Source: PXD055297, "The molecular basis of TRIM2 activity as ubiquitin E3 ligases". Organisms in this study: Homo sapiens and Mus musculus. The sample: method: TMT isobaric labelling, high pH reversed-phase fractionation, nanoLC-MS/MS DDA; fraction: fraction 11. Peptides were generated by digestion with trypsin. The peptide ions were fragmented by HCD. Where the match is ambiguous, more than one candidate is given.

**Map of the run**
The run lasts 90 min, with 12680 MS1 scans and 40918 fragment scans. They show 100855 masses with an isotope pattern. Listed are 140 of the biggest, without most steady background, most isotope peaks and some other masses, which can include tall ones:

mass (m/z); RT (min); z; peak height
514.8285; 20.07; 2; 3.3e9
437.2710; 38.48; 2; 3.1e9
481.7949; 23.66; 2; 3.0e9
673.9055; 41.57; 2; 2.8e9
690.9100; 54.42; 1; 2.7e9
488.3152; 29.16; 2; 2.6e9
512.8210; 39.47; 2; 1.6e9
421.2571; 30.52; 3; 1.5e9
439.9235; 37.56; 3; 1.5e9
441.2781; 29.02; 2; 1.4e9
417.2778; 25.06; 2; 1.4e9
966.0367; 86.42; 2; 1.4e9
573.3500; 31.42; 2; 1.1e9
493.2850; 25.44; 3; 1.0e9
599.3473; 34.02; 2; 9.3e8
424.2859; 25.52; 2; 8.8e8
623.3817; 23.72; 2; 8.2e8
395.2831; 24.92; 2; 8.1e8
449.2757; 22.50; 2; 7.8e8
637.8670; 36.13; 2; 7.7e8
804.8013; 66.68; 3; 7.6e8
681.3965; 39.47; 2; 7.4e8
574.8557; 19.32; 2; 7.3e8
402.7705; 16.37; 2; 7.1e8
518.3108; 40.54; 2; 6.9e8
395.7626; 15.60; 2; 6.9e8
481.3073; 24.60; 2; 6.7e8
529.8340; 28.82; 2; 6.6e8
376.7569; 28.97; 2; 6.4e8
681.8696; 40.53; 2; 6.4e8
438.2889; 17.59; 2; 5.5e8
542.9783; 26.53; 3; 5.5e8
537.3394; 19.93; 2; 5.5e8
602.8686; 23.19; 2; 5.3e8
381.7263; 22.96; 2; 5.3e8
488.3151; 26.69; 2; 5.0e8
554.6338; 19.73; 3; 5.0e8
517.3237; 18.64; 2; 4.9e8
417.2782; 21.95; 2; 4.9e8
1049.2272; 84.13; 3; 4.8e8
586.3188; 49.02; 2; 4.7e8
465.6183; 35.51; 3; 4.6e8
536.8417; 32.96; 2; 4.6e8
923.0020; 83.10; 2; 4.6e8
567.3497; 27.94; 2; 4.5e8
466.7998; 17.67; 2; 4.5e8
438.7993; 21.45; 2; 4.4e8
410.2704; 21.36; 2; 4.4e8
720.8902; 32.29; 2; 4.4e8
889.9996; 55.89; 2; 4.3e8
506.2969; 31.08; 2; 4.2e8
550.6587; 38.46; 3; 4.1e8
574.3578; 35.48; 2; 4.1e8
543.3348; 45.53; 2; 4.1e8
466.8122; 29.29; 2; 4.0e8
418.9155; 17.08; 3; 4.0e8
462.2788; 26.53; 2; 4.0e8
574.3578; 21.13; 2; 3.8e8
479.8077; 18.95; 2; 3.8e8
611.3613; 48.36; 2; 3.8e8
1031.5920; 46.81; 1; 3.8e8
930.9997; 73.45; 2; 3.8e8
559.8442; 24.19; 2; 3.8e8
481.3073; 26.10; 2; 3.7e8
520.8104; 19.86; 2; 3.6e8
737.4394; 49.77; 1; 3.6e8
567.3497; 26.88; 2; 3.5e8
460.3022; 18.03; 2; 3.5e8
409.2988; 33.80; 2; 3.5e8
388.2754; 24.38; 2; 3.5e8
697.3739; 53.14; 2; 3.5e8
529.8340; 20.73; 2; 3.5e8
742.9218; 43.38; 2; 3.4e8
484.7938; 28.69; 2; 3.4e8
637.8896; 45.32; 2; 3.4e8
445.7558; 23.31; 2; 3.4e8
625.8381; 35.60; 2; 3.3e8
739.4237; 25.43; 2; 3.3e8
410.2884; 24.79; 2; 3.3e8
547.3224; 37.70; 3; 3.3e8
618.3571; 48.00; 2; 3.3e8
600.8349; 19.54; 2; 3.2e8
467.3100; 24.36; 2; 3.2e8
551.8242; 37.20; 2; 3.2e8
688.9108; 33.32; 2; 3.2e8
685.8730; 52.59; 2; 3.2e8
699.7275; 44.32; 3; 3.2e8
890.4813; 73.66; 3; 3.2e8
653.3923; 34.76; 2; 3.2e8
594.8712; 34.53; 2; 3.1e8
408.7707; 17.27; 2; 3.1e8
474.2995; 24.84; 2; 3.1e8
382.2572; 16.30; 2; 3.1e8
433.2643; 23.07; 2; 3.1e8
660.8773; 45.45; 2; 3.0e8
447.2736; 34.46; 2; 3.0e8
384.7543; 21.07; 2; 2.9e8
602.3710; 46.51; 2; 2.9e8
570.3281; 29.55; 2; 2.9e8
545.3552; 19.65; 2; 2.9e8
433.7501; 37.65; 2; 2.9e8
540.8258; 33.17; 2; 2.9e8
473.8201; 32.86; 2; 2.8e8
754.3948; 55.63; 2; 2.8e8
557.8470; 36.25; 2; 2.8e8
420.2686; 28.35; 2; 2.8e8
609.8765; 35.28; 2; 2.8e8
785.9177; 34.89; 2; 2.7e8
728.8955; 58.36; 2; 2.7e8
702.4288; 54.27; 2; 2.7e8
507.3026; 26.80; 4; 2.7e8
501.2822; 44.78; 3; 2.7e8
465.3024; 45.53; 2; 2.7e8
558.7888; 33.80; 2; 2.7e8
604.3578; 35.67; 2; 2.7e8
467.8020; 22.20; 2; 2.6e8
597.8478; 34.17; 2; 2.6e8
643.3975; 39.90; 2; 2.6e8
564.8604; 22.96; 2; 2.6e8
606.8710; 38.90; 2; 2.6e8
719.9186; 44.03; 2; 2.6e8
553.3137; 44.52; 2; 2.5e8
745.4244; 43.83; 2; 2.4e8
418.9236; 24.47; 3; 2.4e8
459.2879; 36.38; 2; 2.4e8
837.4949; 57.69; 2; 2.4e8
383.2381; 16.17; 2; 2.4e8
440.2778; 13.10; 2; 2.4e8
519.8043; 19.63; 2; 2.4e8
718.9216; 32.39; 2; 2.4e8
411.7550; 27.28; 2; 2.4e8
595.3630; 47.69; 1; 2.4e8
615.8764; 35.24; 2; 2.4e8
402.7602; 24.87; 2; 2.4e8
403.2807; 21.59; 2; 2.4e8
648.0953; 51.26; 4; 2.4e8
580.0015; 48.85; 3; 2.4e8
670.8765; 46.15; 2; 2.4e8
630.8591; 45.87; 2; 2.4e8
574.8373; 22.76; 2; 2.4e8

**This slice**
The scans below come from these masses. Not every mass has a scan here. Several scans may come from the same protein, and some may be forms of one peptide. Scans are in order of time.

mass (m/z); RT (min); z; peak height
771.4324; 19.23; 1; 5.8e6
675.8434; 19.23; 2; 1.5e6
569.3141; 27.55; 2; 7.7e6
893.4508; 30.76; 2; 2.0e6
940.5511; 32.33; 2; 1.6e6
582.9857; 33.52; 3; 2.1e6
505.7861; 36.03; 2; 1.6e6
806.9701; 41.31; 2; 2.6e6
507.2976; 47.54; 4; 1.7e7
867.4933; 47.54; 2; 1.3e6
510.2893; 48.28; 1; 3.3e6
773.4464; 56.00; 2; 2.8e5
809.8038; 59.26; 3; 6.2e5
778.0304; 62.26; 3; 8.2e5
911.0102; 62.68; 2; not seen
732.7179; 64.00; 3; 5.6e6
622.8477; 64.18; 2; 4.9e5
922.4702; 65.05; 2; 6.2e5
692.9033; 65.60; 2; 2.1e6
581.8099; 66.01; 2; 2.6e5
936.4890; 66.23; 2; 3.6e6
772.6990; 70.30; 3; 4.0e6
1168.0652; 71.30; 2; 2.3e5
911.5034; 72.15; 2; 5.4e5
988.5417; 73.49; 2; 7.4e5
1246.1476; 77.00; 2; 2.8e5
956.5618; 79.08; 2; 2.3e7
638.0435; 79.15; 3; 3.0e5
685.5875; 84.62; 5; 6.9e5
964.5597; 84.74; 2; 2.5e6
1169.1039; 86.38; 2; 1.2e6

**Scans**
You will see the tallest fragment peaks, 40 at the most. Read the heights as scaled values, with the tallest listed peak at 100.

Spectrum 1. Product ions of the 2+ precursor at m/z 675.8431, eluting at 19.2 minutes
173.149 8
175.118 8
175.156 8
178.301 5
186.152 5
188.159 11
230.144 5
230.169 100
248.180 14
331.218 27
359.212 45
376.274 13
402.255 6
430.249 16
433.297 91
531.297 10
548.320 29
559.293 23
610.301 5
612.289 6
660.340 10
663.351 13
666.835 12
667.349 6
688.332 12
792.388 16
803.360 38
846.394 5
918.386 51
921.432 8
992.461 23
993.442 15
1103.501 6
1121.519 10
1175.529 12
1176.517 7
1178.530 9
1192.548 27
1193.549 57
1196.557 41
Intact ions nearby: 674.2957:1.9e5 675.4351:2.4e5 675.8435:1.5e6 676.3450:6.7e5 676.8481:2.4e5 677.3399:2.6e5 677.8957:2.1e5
Assignment: (+229.16)-EAEEDDGK(+229.16)
Reliability: 99%
Next best: none
Labelled peaks:
230.169  intact tag
331.218  a1
359.212  b1
376.274  y1
402.255  a2
430.249  b2
433.297  y2
531.297  a3
548.320  y3
559.293  b3
660.340  a4
663.351  y4
666.835  p-H2O++
688.332  b4
792.388  y5
803.360  b5
918.386  b6
921.432  y6
992.461  y7

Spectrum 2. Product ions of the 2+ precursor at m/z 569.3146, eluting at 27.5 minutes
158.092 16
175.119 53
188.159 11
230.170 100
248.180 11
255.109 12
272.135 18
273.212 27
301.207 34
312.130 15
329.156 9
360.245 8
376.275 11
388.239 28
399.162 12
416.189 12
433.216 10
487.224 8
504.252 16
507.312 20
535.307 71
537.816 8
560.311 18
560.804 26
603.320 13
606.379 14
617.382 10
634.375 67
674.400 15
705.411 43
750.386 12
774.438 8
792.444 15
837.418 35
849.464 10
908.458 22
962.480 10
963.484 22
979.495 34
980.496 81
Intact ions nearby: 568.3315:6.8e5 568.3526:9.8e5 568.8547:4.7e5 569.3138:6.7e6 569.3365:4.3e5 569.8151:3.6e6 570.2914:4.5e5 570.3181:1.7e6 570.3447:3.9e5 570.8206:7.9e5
Assignment: (+229.16)-ASFVASGNR
Reliability: 99%
Next best: none
Labelled peaks:
158.092  y1-NH3
175.119  y1
230.170  intact tag
272.135  y2-NH3
273.212  a1
301.207  b1
329.156  y3-NH3
360.245  a2
388.239  b2
416.189  y4-NH3
433.216  y4
487.224  y5-NH3
504.252  y5
507.312  a3
535.307  b3
560.311  p-H2O++
560.804  p-NH3++
603.320  y6
606.379  a4
634.375  b4
705.411  b5
750.386  y7
774.438  b6-H2O
792.444  b6
837.418  y8
849.464  b7

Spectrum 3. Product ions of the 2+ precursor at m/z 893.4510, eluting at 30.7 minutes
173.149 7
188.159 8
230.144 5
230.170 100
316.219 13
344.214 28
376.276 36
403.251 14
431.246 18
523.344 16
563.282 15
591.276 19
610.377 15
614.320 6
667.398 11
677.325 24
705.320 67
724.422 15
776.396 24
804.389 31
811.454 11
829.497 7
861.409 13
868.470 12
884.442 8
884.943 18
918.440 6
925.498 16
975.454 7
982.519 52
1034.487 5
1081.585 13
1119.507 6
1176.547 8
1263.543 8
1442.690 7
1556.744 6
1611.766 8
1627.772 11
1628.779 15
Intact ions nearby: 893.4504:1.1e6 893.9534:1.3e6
Assignment: (+229.16)-NSC(+57.02)NVGGGSGGSFK(+229.16)
Reliability: 99%
Next best: none
Labelled peaks:
230.170  intact tag
316.219  a1
344.214  b1
376.276  y1
403.251  a2
431.246  b2
523.344  y2
563.282  a3
591.276  b3
610.377  y3
667.398  y4
677.325  a4
705.320  b4
724.422  y5
776.396  a5
804.389  b5
811.454  y6
861.409  b6
868.470  y7
884.442  p-H2O++
884.943  p-NH3++
918.440  b7
925.498  y8
975.454  b8
982.519  y9
1081.585  y10
1119.507  b10
1442.690  y13

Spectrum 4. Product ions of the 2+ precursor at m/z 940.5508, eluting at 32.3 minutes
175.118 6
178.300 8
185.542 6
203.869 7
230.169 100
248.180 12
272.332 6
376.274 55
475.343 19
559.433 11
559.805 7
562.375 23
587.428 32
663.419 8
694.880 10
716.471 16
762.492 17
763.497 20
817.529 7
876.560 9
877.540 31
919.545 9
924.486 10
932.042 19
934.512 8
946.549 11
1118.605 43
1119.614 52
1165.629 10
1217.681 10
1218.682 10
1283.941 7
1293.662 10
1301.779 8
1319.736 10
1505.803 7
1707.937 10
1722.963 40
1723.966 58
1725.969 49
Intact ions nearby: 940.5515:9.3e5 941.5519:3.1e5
Assignment: (+229.16)-K(+229.16)ETEGDVTSVK(+229.16)
Reliability: 99%
Next best: none
Labelled peaks:
230.169  intact tag
376.274  y1
475.343  y2
559.433  a1
559.805  b6++
562.375  y3
587.428  b1
663.419  y4
694.880  b9-NH3++
716.471  b2
762.492  y5
817.529  b3
932.042  p-NH3++
946.549  b4
1118.605  b6
1119.614  b6 M+1
1217.681  b7
1218.682  b7 M+1
1293.662  y10

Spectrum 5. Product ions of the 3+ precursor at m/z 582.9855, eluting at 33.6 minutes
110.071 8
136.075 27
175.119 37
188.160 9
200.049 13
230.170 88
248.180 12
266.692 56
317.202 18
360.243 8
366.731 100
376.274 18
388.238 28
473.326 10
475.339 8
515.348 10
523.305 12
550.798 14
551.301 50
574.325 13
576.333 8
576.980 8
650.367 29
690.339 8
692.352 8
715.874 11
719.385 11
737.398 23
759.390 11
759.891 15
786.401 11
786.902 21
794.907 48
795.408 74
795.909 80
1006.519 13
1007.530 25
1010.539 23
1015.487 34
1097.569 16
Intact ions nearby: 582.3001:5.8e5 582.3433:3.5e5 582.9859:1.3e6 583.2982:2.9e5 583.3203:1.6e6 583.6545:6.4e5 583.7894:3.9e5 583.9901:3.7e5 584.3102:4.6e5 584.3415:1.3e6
Assignment: (+229.16)-SAYVSYDAEK(+229.16)R
Reliability: 99%
Next best: none
Labelled peaks:
136.075  immonium Y
175.119  y1
230.170  intact tag
266.692  y2++
317.202  b1
360.243  a2
366.731  y4++
388.238  b2
515.348  y2-NH3
523.305  a3
551.301  b3
576.980  p-H2O+++
650.367  b4
715.874  y10++
719.385  b5-H2O
737.398  b5
1010.539  y6
1015.487  b7
1097.569  y7

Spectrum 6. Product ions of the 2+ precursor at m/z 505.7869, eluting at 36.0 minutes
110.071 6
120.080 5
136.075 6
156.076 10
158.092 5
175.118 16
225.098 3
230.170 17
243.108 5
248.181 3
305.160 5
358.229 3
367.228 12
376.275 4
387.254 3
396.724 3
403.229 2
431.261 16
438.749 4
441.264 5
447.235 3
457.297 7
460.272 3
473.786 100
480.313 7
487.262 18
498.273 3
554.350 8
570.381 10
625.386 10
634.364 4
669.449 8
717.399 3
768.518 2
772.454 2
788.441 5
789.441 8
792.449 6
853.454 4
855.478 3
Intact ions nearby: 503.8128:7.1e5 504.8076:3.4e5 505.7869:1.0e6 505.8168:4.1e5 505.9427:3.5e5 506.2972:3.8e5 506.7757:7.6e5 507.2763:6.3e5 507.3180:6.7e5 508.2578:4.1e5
Assignment: (+229.16)-GALM(+15.99)AFR
Reliability: 85%
Next best: none
Labelled peaks:
120.080  immonium F
158.092  y1-NH3
175.118  y1
230.170  intact tag
305.160  y2-NH3
358.229  b2
473.786  p-CH4SO++
554.350  b4-CH4SO
625.386  b5-CH4SO
772.454  b6-CH4SO

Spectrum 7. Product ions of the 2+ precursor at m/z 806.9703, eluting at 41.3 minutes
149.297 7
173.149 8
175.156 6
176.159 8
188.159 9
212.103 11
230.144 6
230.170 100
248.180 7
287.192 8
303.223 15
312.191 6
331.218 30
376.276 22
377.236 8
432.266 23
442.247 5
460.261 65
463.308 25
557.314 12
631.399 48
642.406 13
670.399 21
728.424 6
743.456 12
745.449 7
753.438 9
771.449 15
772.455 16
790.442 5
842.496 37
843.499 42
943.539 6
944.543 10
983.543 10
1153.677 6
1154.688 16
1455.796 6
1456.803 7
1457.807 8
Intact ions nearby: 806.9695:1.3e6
Assignment: (+229.16)-TEPLTPNPASK(+229.16)
Reliability: 99%
Next best: none
Labelled peaks:
212.103  internal PN
230.170  intact tag
303.223  a1
312.191  internal PLT
331.218  b1
376.276  y1
432.266  a2
442.247  b2-H2O
460.261  b2
463.308  y2
557.314  b3
631.399  y4
642.406  a4
670.399  b4
743.456  a5
745.449  y5
753.438  b5-H2O
771.449  b5
842.496  y6
943.539  y7
1153.677  y9

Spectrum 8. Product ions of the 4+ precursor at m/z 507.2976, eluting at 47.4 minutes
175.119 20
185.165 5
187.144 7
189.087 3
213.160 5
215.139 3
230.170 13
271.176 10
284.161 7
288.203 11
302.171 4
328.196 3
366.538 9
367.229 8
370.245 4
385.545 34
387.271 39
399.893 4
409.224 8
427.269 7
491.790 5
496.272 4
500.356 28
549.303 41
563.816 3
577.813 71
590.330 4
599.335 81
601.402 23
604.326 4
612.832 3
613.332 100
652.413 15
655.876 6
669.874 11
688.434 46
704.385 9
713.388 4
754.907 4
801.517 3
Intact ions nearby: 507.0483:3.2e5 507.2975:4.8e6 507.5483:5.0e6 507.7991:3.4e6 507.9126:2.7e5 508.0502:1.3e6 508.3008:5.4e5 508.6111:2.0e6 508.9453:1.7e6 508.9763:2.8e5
Assignment: (+229.16)-HEK(+229.16)EDGAISTIVLR
Reliability: 99%
Next best: none
Labelled peaks:
175.119  y1
185.165  internal IV-CO
187.144  internal TI-CO
189.087  internal ST
213.160  internal IV
215.139  internal TI
230.170  intact tag
271.176  y2-NH3
284.161  internal IST-H2O
288.203  y2
302.171  internal IST
328.196  b4+++
366.538  b5+++
367.229  b1
370.245  y3-NH3
385.545  b6+++
387.271  y3
409.224  b7+++
427.269  b3++
491.790  b4++
496.272  b2
500.356  y4
549.303  b5++
577.813  b6++
601.402  y5
604.326  b7-H2O++
613.332  b7++
669.874  b8++
688.434  y6
704.385  b9-H2O++
713.388  b9++
754.907  b10-H2O++
801.517  y7

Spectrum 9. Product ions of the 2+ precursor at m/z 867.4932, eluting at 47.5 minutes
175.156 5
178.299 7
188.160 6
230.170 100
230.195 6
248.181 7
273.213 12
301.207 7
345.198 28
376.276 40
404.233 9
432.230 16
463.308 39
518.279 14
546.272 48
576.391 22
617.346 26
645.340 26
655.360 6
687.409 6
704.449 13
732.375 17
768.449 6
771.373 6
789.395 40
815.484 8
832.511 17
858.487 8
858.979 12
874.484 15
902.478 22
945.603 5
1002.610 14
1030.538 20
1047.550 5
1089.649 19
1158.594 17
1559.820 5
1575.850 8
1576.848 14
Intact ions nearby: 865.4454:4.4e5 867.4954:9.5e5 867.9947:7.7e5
Assignment: (+229.16)-DSNVSGIQQLSK(+229.16)
Reliability: 99%
Next best: none
Labelled peaks:
230.170  intact tag
345.198  b1
376.276  y1
404.233  a2
432.230  b2
463.308  y2
518.279  a3
546.272  b3
576.391  y3
617.346  a4
645.340  b4
704.449  y4
732.375  b5
789.395  b6
815.484  y5-NH3
832.511  y5
858.487  p-H2O++
858.979  p-NH3++
874.484  a7
902.478  b7
1002.610  y7
1030.538  b8
1089.649  y8
1158.594  b9

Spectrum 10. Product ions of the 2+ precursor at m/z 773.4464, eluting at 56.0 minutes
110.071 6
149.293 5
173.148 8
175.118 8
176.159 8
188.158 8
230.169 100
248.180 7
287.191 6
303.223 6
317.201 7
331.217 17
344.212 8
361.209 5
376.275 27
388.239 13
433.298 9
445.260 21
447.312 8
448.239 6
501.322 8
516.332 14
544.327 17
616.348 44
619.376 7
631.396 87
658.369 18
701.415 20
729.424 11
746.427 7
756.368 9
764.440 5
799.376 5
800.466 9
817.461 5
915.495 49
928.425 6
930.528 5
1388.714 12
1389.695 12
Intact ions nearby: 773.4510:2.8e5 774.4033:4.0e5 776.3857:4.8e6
Assignment: (+229.16)-SALDLADPSAK(+229.16)
Reliability: 99%
Next best: none
Labelled peaks:
230.169  intact tag
317.201  b1
376.275  y1
388.239  b2
447.312  y2
501.322  b3
516.332  y3-H2O
616.348  b4
631.396  y4
746.427  y5
764.440  p-H2O++
800.466  b6
817.461  y6
915.495  b7

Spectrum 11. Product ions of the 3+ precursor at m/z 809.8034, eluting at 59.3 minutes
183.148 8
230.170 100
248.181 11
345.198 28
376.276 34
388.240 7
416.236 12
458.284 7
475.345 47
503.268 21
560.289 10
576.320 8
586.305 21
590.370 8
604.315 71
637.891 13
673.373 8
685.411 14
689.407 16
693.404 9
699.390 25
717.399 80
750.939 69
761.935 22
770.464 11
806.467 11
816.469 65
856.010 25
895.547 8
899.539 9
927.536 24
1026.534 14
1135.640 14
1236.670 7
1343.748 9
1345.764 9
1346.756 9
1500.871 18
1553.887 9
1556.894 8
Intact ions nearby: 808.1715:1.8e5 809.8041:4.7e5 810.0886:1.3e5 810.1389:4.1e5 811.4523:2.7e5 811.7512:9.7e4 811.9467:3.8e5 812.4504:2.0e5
Assignment: (+229.16)-DASTIPIPETK(+229.16)PEDVK(+229.16)
Reliability: 99%
Next best: none
Labelled peaks:
230.170  intact tag
345.198  b1
376.276  y1
388.240  a2
416.236  b2
475.345  y2
503.268  b3
576.320  a4
586.305  b4-H2O
590.370  y3
604.315  b4
637.891  y7++
685.411  internal PETK(+229.16)
689.407  a5
693.404  y8-H2O++
699.390  b5-H2O
717.399  b5
750.939  y9++
806.467  b11++
816.469  y5
856.010  y11++
895.547  internal PIPETK(+229.16)
899.539  a7
927.536  b7
1236.670  b10-H2O
1500.871  y9

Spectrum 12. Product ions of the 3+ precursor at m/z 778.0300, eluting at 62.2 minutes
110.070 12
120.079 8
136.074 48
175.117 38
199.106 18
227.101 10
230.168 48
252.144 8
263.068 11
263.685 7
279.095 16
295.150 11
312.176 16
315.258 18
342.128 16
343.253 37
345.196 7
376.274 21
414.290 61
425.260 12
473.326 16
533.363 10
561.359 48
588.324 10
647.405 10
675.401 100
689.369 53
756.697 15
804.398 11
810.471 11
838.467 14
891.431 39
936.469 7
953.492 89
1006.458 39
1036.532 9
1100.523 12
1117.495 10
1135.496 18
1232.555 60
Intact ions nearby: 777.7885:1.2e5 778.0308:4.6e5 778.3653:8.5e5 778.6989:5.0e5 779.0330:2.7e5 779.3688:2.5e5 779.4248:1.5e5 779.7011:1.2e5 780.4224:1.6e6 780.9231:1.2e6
Assignment: (+229.16)-IAFNYDM(+15.99)PEDSDTYLHR
Reliability: 99%
Next best: none
Labelled peaks:
110.070  immonium H
120.079  immonium F
136.074  immonium Y
175.117  y1
199.106  internal PE-CO
227.101  internal PE
230.168  intact tag
263.068  internal DM(+15.99)
279.095  internal YD
295.150  y2-NH3
312.176  y2
315.258  a1
342.128  internal PED
343.253  b1
414.290  b2
425.260  y3
533.363  a3
561.359  b3
588.324  y4
647.405  a4
675.401  b4
689.369  y5
756.697  p-CH4SO+++
804.398  y6
810.471  a5
838.467  b5
891.431  y7
936.469  b6-NH3
953.492  b6
1006.458  y8
1036.532  b7-CH4SO
1100.523  b7
1117.495  y9-H2O
1135.496  y9
1232.555  y10

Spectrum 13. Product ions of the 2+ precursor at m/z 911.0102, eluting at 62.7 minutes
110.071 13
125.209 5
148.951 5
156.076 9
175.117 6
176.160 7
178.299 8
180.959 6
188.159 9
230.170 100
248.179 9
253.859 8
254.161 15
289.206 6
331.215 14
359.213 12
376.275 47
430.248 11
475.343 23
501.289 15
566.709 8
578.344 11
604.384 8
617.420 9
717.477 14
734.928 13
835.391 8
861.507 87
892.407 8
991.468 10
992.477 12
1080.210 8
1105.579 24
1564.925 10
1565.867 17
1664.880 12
Assignment: (+229.16)-EAAC(+57.02)SSGVLLEVK(+229.16)
Reliability: 99%
Next best: none
Labelled peaks:
230.170  intact tag
331.215  a1
359.213  b1
376.275  y1
430.248  b2
475.343  y2
501.289  b3
604.384  y3
717.477  y4
835.391  b6
892.407  b7
991.468  b8
992.477  b8 M+1

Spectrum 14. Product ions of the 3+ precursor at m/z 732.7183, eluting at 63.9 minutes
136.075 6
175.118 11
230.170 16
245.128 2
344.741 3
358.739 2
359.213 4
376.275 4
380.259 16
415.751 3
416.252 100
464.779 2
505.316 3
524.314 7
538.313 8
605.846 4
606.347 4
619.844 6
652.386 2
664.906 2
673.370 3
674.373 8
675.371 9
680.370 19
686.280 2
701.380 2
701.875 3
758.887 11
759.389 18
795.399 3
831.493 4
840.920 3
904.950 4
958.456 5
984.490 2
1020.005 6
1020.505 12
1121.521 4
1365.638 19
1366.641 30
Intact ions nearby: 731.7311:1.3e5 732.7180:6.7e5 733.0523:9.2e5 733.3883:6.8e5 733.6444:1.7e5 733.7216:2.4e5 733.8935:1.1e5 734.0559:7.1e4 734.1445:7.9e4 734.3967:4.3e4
Assignment: (+229.16)-EK(+229.16)DPFYYDYQTLR
Reliability: 99%
Next best: none
Labelled peaks:
136.075  immonium Y
175.118  y1
230.170  intact tag
245.128  internal PF
358.739  b2++
359.213  b1
416.252  b3++
464.779  b4++
538.313  b5++
619.844  b6++
680.370  y5
686.280  internal PFYYD
701.380  b7++
758.887  b8++
759.389  b8++ M+1
795.399  y6
831.493  b3
958.456  y7
1121.521  y8
1365.638  y10
1366.641  y10 M+1

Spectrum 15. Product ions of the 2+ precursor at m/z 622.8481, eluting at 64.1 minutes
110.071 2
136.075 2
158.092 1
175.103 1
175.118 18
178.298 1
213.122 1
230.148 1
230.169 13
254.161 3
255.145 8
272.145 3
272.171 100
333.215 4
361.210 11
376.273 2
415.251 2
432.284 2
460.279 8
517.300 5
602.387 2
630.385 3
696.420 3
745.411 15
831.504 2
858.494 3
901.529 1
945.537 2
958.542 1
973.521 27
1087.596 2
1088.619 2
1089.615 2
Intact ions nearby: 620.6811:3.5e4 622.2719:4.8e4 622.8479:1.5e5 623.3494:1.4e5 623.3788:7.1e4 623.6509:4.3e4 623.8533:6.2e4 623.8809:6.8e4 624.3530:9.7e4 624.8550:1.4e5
Assignment: (+229.16)-MVGLDIDPR
Reliability: 99%
Next best: none
Labelled peaks:
158.092  y1-NH3
175.118  y1
230.169  intact tag
254.161  y2-H2O
255.145  y2-NH3
272.171  y2
333.215  a1
361.210  b1
432.284  a2
460.279  b2
517.300  b3
602.387  a4
630.385  b4
745.411  b5
858.494  b6
973.521  b7

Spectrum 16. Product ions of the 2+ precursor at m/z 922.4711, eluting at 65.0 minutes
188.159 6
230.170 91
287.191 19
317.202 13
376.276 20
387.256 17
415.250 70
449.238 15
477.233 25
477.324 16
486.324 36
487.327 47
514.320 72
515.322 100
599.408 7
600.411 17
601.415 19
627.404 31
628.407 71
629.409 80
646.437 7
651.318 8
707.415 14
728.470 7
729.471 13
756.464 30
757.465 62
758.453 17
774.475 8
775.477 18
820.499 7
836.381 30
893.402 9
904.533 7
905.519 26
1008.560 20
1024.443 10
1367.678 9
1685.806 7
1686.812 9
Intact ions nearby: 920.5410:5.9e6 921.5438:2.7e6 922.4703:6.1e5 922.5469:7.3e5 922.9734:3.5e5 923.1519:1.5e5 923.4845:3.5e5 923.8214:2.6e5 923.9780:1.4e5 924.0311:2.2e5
Assignment: (+229.16)-SC(+57.02)PFDGMITETK(+229.16)
Reliability: 99%
Next best: none
Labelled peaks:
230.170  intact tag
317.202  b1
376.276  y1
449.238  a2
477.233  b2
477.324  y2
707.415  y4
820.499  y5
836.381  b5
893.402  b6
1008.560  y7
1024.443  b7

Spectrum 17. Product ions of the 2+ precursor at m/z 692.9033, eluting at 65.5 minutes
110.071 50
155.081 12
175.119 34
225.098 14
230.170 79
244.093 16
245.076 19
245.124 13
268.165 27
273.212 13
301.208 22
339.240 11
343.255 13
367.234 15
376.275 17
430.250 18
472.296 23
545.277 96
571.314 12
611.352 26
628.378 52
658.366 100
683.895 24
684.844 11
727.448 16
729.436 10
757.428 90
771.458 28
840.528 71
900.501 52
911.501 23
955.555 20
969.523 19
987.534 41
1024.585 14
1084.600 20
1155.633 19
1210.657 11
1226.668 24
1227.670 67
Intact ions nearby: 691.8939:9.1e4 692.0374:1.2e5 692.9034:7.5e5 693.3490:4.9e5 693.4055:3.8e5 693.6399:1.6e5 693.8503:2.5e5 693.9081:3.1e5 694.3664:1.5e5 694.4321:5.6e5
Assignment: (+229.16)-AEDLVPGLVSR
Reliability: 99%
Next best: none
Labelled peaks:
155.081  internal PG
175.119  y1
230.170  intact tag
245.076  internal ED
245.124  y2-NH3
268.165  internal PGL
273.212  a1
301.208  b1
367.234  internal LVPG
430.250  b2
545.277  b3
611.352  y6-NH3
628.378  y6
658.366  b4
683.895  p-H2O++
727.448  y7
729.436  a5
757.428  b5
840.528  y8
911.501  b7
955.555  y9
1024.585  b8
1084.600  y10

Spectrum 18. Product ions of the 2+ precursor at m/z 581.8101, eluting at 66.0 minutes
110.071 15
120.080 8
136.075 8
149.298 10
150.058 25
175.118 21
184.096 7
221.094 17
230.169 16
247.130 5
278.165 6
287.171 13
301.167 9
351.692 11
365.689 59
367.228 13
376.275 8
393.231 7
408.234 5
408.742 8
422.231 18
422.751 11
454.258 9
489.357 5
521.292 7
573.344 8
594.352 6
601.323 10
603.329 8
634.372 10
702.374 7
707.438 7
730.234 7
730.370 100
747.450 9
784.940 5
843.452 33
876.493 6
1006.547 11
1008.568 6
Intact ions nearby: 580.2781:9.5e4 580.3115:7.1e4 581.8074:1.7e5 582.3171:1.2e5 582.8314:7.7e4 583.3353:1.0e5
Assignment: (+229.16)-HSFEIVAM
Reliability: 99%
Next best: none
Labelled peaks:
110.071  immonium H
120.080  immonium F
150.058  y1
221.094  y2
230.169  intact tag
365.689  b4++
367.228  b1
422.231  b5++
454.258  b2
601.323  b3
702.374  a4
730.370  b4
843.452  b5

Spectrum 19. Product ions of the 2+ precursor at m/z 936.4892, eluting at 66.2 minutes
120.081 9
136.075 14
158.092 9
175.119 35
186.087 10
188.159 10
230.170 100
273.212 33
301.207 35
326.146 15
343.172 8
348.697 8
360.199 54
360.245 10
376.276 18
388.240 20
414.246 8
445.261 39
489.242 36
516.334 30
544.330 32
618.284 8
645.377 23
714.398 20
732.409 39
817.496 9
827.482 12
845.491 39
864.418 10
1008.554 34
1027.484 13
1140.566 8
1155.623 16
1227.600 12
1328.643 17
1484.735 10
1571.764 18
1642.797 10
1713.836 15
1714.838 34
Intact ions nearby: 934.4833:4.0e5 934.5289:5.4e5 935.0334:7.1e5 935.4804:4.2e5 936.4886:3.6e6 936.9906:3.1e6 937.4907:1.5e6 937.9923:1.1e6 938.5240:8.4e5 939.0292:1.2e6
Assignment: (+229.16)-ASGVTSLYFVEEGQR
Reliability: 99%
Next best: none
Labelled peaks:
120.081  immonium F
136.075  immonium Y
158.092  y1-NH3
175.119  y1
186.087  internal GQ
230.170  intact tag
273.212  a1
301.207  b1
343.172  y3-NH3
360.199  y3
360.245  a2
388.240  b2
445.261  b3
489.242  y4
516.334  a4
544.330  b4
618.284  y5
645.377  b5
714.398  b6-H2O
732.409  b6
817.496  a7
827.482  b7-H2O
845.491  b7
864.418  y7
1008.554  b8
1027.484  y8
1140.566  y9
1155.623  b9
1227.600  y10
1328.643  y11
1484.735  y13
1571.764  y14

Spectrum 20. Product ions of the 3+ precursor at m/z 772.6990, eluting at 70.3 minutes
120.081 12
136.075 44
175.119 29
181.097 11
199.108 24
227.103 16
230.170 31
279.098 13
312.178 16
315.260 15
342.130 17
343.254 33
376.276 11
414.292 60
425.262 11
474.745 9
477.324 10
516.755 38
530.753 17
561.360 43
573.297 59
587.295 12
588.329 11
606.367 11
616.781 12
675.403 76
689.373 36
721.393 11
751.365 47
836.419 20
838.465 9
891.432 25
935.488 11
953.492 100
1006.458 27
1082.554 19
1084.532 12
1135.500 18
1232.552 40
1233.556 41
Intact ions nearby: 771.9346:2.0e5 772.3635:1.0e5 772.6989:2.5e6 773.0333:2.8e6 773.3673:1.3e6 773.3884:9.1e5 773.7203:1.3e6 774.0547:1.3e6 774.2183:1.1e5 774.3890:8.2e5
Compared with scan 12, this peptide measures about 15.99 Da lighter. The peaks in common include scan 12's y2, y3, y4, y5, y7, y8, y9 and y10. Shifted by that mass: that scan's b7 to 1084.532.
Assignment: (+229.16)-IAFNYDMPEDSDTYLHR
Reliability: 99%
Next best: none
Labelled peaks:
120.081  immonium F
136.075  immonium Y
175.119  y1
199.108  internal PE-CO
227.103  internal PE
230.170  intact tag
279.098  internal YD
312.178  y2
315.260  a1
342.130  internal PED
343.254  b1
414.292  b2
425.262  y3
561.360  b3
588.329  y4
616.781  y10++
675.403  b4
689.373  y5
838.465  b5
891.432  y7
935.488  b6-H2O
953.492  b6
1006.458  y8
1084.532  b7
1135.500  y9
1232.552  y10
1233.556  y10 M+1

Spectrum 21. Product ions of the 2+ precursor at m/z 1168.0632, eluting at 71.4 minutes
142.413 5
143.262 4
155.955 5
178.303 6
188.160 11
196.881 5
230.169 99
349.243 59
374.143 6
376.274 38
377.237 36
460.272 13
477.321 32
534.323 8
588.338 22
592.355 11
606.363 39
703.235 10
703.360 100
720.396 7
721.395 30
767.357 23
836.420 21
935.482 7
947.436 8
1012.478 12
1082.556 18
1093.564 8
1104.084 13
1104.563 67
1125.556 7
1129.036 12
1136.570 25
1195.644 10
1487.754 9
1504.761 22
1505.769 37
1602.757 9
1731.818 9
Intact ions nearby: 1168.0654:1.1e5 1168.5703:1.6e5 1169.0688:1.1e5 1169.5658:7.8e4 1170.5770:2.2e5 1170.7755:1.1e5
Assignment: (+229.16)-FM(+15.99)QDPM(+15.99)EIFVDDETK(+229.16)
Reliability: 99%
Next best: none
Labelled peaks:
230.169  intact tag
349.243  a1
376.274  y1
377.237  b1
460.272  b2-CH4SO
477.321  y2
606.363  y3
703.360  b4-CH4SO
721.395  y4
767.357  b4
836.420  y5
935.482  y6
1082.556  y7
1195.644  y8
1504.761  y11-CH4SO
1505.769  y11-CH4SO M+1

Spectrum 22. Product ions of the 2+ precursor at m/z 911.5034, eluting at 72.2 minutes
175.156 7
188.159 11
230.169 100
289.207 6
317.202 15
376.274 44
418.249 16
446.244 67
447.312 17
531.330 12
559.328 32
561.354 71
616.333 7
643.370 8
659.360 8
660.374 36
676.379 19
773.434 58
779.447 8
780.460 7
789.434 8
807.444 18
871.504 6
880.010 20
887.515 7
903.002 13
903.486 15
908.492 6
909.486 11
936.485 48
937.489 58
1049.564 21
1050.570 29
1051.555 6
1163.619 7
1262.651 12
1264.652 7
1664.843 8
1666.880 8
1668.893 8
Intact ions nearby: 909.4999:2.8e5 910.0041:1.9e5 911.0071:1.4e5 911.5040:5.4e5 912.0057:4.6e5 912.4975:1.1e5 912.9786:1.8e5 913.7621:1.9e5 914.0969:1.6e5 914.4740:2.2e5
Assignment: (+229.16)-SEITFELPDNAK(+229.16)
Reliability: 99%
Next best: none
Labelled peaks:
230.169  intact tag
289.207  a1
317.202  b1
376.274  y1
418.249  a2
446.244  b2
447.312  y2
531.330  a3
559.328  b3
561.354  y3
659.360  y4-NH3
660.374  b4
676.379  y4
773.434  y5
779.447  a5
789.434  b5-H2O
807.444  b5
908.492  a6
936.485  b6
1049.564  b7

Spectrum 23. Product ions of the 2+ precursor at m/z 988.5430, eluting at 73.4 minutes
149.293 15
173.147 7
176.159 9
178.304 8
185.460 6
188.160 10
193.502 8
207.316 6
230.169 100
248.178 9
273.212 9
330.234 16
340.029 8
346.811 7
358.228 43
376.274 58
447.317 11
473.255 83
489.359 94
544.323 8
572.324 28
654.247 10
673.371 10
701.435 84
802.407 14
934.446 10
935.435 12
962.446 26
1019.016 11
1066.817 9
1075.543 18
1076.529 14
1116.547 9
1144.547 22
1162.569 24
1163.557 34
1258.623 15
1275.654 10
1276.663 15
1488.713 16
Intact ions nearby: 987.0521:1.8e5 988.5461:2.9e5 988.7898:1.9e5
Assignment: (+229.16)-QDVETC(+57.02)LSIPDIK(+229.16)
Reliability: 98%
Next best: none
Labelled peaks:
230.169  intact tag
330.234  a1
358.228  b1
376.274  y1
473.255  b2
489.359  y2
544.323  a3
572.324  b3
701.435  y4
802.407  b5
934.446  a6
962.446  b6
1075.543  b7
1144.547  b8-H2O
1162.569  b8
1258.623  b9-NH3
1275.654  b9
1276.663  b9 M+1

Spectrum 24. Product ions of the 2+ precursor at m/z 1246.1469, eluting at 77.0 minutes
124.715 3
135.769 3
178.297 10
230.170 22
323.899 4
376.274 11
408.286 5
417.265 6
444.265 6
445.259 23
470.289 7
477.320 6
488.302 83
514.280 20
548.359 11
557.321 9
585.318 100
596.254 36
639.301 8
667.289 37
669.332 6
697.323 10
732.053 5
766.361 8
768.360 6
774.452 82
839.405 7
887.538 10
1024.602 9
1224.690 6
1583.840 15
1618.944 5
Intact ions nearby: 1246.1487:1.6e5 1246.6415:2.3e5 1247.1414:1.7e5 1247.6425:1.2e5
Assignment: (+229.16)-GGTC(+47.98)AVAAPFDTVHIPEATK(+229.16)
Reliability: 90%
Next best: none
Labelled peaks:
230.170  intact tag
376.274  y1
417.265  a3
445.259  b3
477.320  y2
548.359  y3
596.254  b4
667.289  b5
697.323  internal PFDTVH
766.361  b6
774.452  y5
887.538  y6
1024.602  y7
1583.840  y12

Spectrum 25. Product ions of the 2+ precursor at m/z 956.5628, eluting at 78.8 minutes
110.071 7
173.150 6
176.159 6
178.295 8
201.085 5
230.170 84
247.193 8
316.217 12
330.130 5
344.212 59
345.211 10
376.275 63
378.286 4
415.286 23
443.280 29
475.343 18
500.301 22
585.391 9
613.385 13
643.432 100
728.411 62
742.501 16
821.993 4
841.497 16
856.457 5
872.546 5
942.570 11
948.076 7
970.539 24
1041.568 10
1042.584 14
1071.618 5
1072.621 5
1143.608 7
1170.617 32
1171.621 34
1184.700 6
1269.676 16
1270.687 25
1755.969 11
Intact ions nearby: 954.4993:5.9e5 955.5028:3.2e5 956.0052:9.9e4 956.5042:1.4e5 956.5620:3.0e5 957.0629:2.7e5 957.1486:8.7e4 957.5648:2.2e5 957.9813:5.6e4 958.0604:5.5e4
Assignment: (+229.16)-NVGLDIEAEVPAVK(+229.16)
Reliability: 99%
Next best: none
Labelled peaks:
201.085  internal EA
230.170  intact tag
316.217  a1
330.130  internal EAE
344.212  b1
376.275  y1
415.286  a2
443.280  b2
475.343  y2
500.301  b3
585.391  a4
613.385  b4
643.432  y4
728.411  b5
742.501  y5
841.497  b6
970.539  b7
1041.568  b8
1071.618  y8
1072.621  y8 M+1
1170.617  b9
1171.621  b9 M+1
1184.700  y9
1269.676  b10

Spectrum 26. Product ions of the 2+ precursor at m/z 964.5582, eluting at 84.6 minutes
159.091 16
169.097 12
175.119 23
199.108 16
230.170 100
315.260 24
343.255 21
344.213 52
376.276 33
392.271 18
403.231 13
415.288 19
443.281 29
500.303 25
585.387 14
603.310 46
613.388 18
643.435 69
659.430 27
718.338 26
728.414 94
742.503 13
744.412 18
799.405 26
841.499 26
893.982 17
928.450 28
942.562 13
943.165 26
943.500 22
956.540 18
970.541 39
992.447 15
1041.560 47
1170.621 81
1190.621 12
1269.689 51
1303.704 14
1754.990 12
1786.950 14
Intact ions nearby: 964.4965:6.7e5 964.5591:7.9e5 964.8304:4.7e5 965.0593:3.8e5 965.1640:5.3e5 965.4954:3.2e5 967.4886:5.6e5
Relative to scan 25, the neutral mass is about 15.99 Da heavier. Shared peaks include that scan's b3, b4, b5, b6, b7, b9, b10 and y1. Moved by the same mass: that scan's y4 to 659.430.
Assignment: (+229.16)-NVGLDIEAEVP(+15.99)AVK(+229.16)
Reliability: 70%
Next best: none
Labelled peaks:
230.170  intact tag
344.213  b1
376.276  y1
415.288  a2
443.281  b2
500.303  b3
613.388  b4
659.430  y4
728.414  b5
841.499  b6
970.541  b7
1170.621  b9
1269.689  b10

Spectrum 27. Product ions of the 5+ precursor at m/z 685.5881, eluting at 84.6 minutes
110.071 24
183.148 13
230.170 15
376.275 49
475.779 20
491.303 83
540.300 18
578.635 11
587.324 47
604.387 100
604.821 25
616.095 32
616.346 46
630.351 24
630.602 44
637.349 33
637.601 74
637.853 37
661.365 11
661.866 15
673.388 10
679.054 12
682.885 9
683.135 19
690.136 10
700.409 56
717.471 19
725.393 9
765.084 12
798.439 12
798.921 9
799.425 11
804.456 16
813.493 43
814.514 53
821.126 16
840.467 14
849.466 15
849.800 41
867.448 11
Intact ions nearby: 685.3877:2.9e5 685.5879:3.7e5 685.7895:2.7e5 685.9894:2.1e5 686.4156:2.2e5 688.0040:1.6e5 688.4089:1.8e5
Assignment: (+229.16)-DIEIIHEELQLK(+229.16)DEEM(+15.99)IGPIIDK(+229.16)
Reliability: 45%
Next best: (+229.16)-DIEIIHEELQLK(+229.16)DEEM(+15.99)IGPILDK(+229.16) 45%
Leucine and isoleucine cannot be told apart here.
Labelled peaks (top candidate):
110.071  immonium H
230.170  intact tag
376.275  y1
475.779  b6++
491.303  y2
540.300  b7++
587.324  b3
604.387  y3
604.821  b8++
661.365  b9++
661.866  b9++ M+1
679.054  b13+++
700.409  b4
717.471  y4
725.393  b10++
765.084  b15+++
813.493  b5

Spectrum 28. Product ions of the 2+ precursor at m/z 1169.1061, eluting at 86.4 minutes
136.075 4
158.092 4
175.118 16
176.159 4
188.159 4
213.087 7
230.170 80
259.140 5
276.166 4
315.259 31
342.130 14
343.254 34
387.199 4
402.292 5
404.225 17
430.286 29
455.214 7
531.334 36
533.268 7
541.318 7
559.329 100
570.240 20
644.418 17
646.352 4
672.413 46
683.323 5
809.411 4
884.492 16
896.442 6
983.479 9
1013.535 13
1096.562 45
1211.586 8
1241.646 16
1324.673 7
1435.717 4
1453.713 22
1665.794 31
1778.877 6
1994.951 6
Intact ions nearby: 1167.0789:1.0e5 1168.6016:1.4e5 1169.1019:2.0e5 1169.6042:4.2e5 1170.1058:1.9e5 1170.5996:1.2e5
Assignment: (+229.16)-ISELPDEIDISSYIEQTR
Reliability: 99%
Next best: none
Labelled peaks:
136.075  immonium Y
158.092  y1-NH3
175.118  y1
213.087  internal PD
230.170  intact tag
259.140  y2-NH3
276.166  y2
315.259  a1
342.130  internal PDE
343.254  b1
387.199  y3-NH3
402.292  a2
404.225  y3
430.286  b2
455.214  internal ELPD
531.334  a3
533.268  y4
541.318  b3-H2O
559.329  b3
570.240  internal PDEID
644.418  a4
646.352  y5
672.413  b4
683.323  internal PDEIDI
809.411  y6
884.492  b6
896.442  y7
983.479  y8
1013.535  b7
1096.562  y9
1211.586  y10
1241.646  b9
1324.673  y11
1435.717  y12-H2O
1453.713  y12
1665.794  y14
1778.877  y15
1994.951  y17

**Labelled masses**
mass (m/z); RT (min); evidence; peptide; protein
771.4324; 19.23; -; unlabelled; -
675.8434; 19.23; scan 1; (+229.16)-EAEEDDGK(+229.16); Hmgn5
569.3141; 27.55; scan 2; (+229.16)-ASFVASGNR; Chd9 (or a close relative)
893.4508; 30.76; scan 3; (+229.16)-NSC(+57.02)NVGGGSGGSFK(+229.16); Mepce
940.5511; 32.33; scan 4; (+229.16)-K(+229.16)ETEGDVTSVK(+229.16); Cct8
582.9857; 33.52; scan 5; (+229.16)-SAYVSYDAEK(+229.16)R; Tmem106b
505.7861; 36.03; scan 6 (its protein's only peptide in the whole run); (+229.16)-GALM(+15.99)AFR; Elmod3 (rests on one peptide)
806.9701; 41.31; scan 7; (+229.16)-TEPLTPNPASK(+229.16); Chd9
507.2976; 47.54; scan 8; (+229.16)-HEK(+229.16)EDGAISTIVLR; Cct8
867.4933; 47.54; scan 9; (+229.16)-DSNVSGIQQLSK(+229.16); Chd9
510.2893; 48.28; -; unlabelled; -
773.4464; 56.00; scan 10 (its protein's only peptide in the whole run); (+229.16)-SALDLADPSAK(+229.16); Tnks (rests on one peptide)
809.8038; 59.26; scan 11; (+229.16)-DASTIPIPETK(+229.16)PEDVK(+229.16); Hmgn5
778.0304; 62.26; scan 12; (+229.16)-IAFNYDM(+15.99)PEDSDTYLHR; Ddx39b
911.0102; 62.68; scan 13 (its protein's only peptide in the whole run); (+229.16)-EAAC(+57.02)SSGVLLEVK(+229.16); Fst (rests on one peptide)
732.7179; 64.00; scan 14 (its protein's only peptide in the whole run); (+229.16)-EK(+229.16)DPFYYDYQTLR; Fxyd6 (rests on one peptide)
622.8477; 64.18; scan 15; (+229.16)-MVGLDIDPR; Mepce
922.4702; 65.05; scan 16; (+229.16)-SC(+57.02)PFDGMITETK(+229.16); Cct8
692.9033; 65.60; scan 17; (+229.16)-AEDLVPGLVSR; Trmt2a
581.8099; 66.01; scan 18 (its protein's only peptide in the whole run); (+229.16)-HSFEIVAM; Ccnl1 (rests on one peptide)
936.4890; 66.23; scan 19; (+229.16)-ASGVTSLYFVEEGQR; Trmt2a
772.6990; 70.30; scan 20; (+229.16)-IAFNYDMPEDSDTYLHR; Ddx39b
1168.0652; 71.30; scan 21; (+229.16)-FM(+15.99)QDPM(+15.99)EIFVDDETK(+229.16); Ddx39b
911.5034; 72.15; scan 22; (+229.16)-SEITFELPDNAK(+229.16); Tmed7 (or a close relative)
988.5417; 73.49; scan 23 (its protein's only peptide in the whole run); (+229.16)-QDVETC(+57.02)LSIPDIK(+229.16); Arfrp1 (rests on one peptide)
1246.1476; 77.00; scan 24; (+229.16)-GGTC(+47.98)AVAAPFDTVHIPEATK(+229.16); Trmt2a
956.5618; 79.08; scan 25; (+229.16)-NVGLDIEAEVPAVK(+229.16); Cct8
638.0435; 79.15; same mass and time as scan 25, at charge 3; (+229.16)-NVGLDIEAEVPAVK(+229.16); Cct8
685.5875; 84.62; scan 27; (+229.16)-DIEIIHEELQLK(+229.16)DEEM(+15.99)IGPIIDK(+229.16) (I or L uncertain); Ola1
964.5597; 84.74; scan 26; (+229.16)-NVGLDIEAEVP(+15.99)AVK(+229.16) (uncertain); Cct8, if the peptide is right
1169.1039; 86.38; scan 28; (+229.16)-ISELPDEIDISSYIEQTR; Ddx39b

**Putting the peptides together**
- Scans 1 and 11: 2 peptides of High mobility group nucleosome-binding domain-containing protein 5 (Hmgn5, Q9JL35). These scans cover residues 54-69 and 218-225 of its 406 residues.
- Scans 2, 7 and 9: 3 peptides of Chromodomain-helicase-DNA-binding protein 9 (Chd9, Q8BYH8). These scans cover residues 1337-1348, 1403-1411 and 2108-2118 of its 2885 residues. 1 of the peptides could also come from a close relative.
- Scans 3 and 15: 2 peptides of 7SK snRNA methylphosphate capping enzyme (Mepce, Q8K3A9). These scans cover residues 125-138 and 447-455 of its 666 residues.
- Scans 4, 8, 16 and 25: 4 peptides of T-complex protein 1 subunit theta (Cct8, P42932). These scans cover residues 225-235, 243-254, 365-378 and 477-490 of its 548 residues. Scan 26 may belong here too.
- Scans 12, 20, 21 and 28: 3 peptides of Spliceosome RNA helicase Ddx39b (Ddx39b, Q9Z1N5). These scans cover residues 242-256, 358-374 and 411-428 of its 428 residues.
- Scans 17, 19 and 24: 3 peptides of tRNA (uracil-5-)-methyltransferase homolog A (Trmt2a, Q8BNV1). These scans cover residues 257-276, 350-364 and 479-489 of its 613 residues.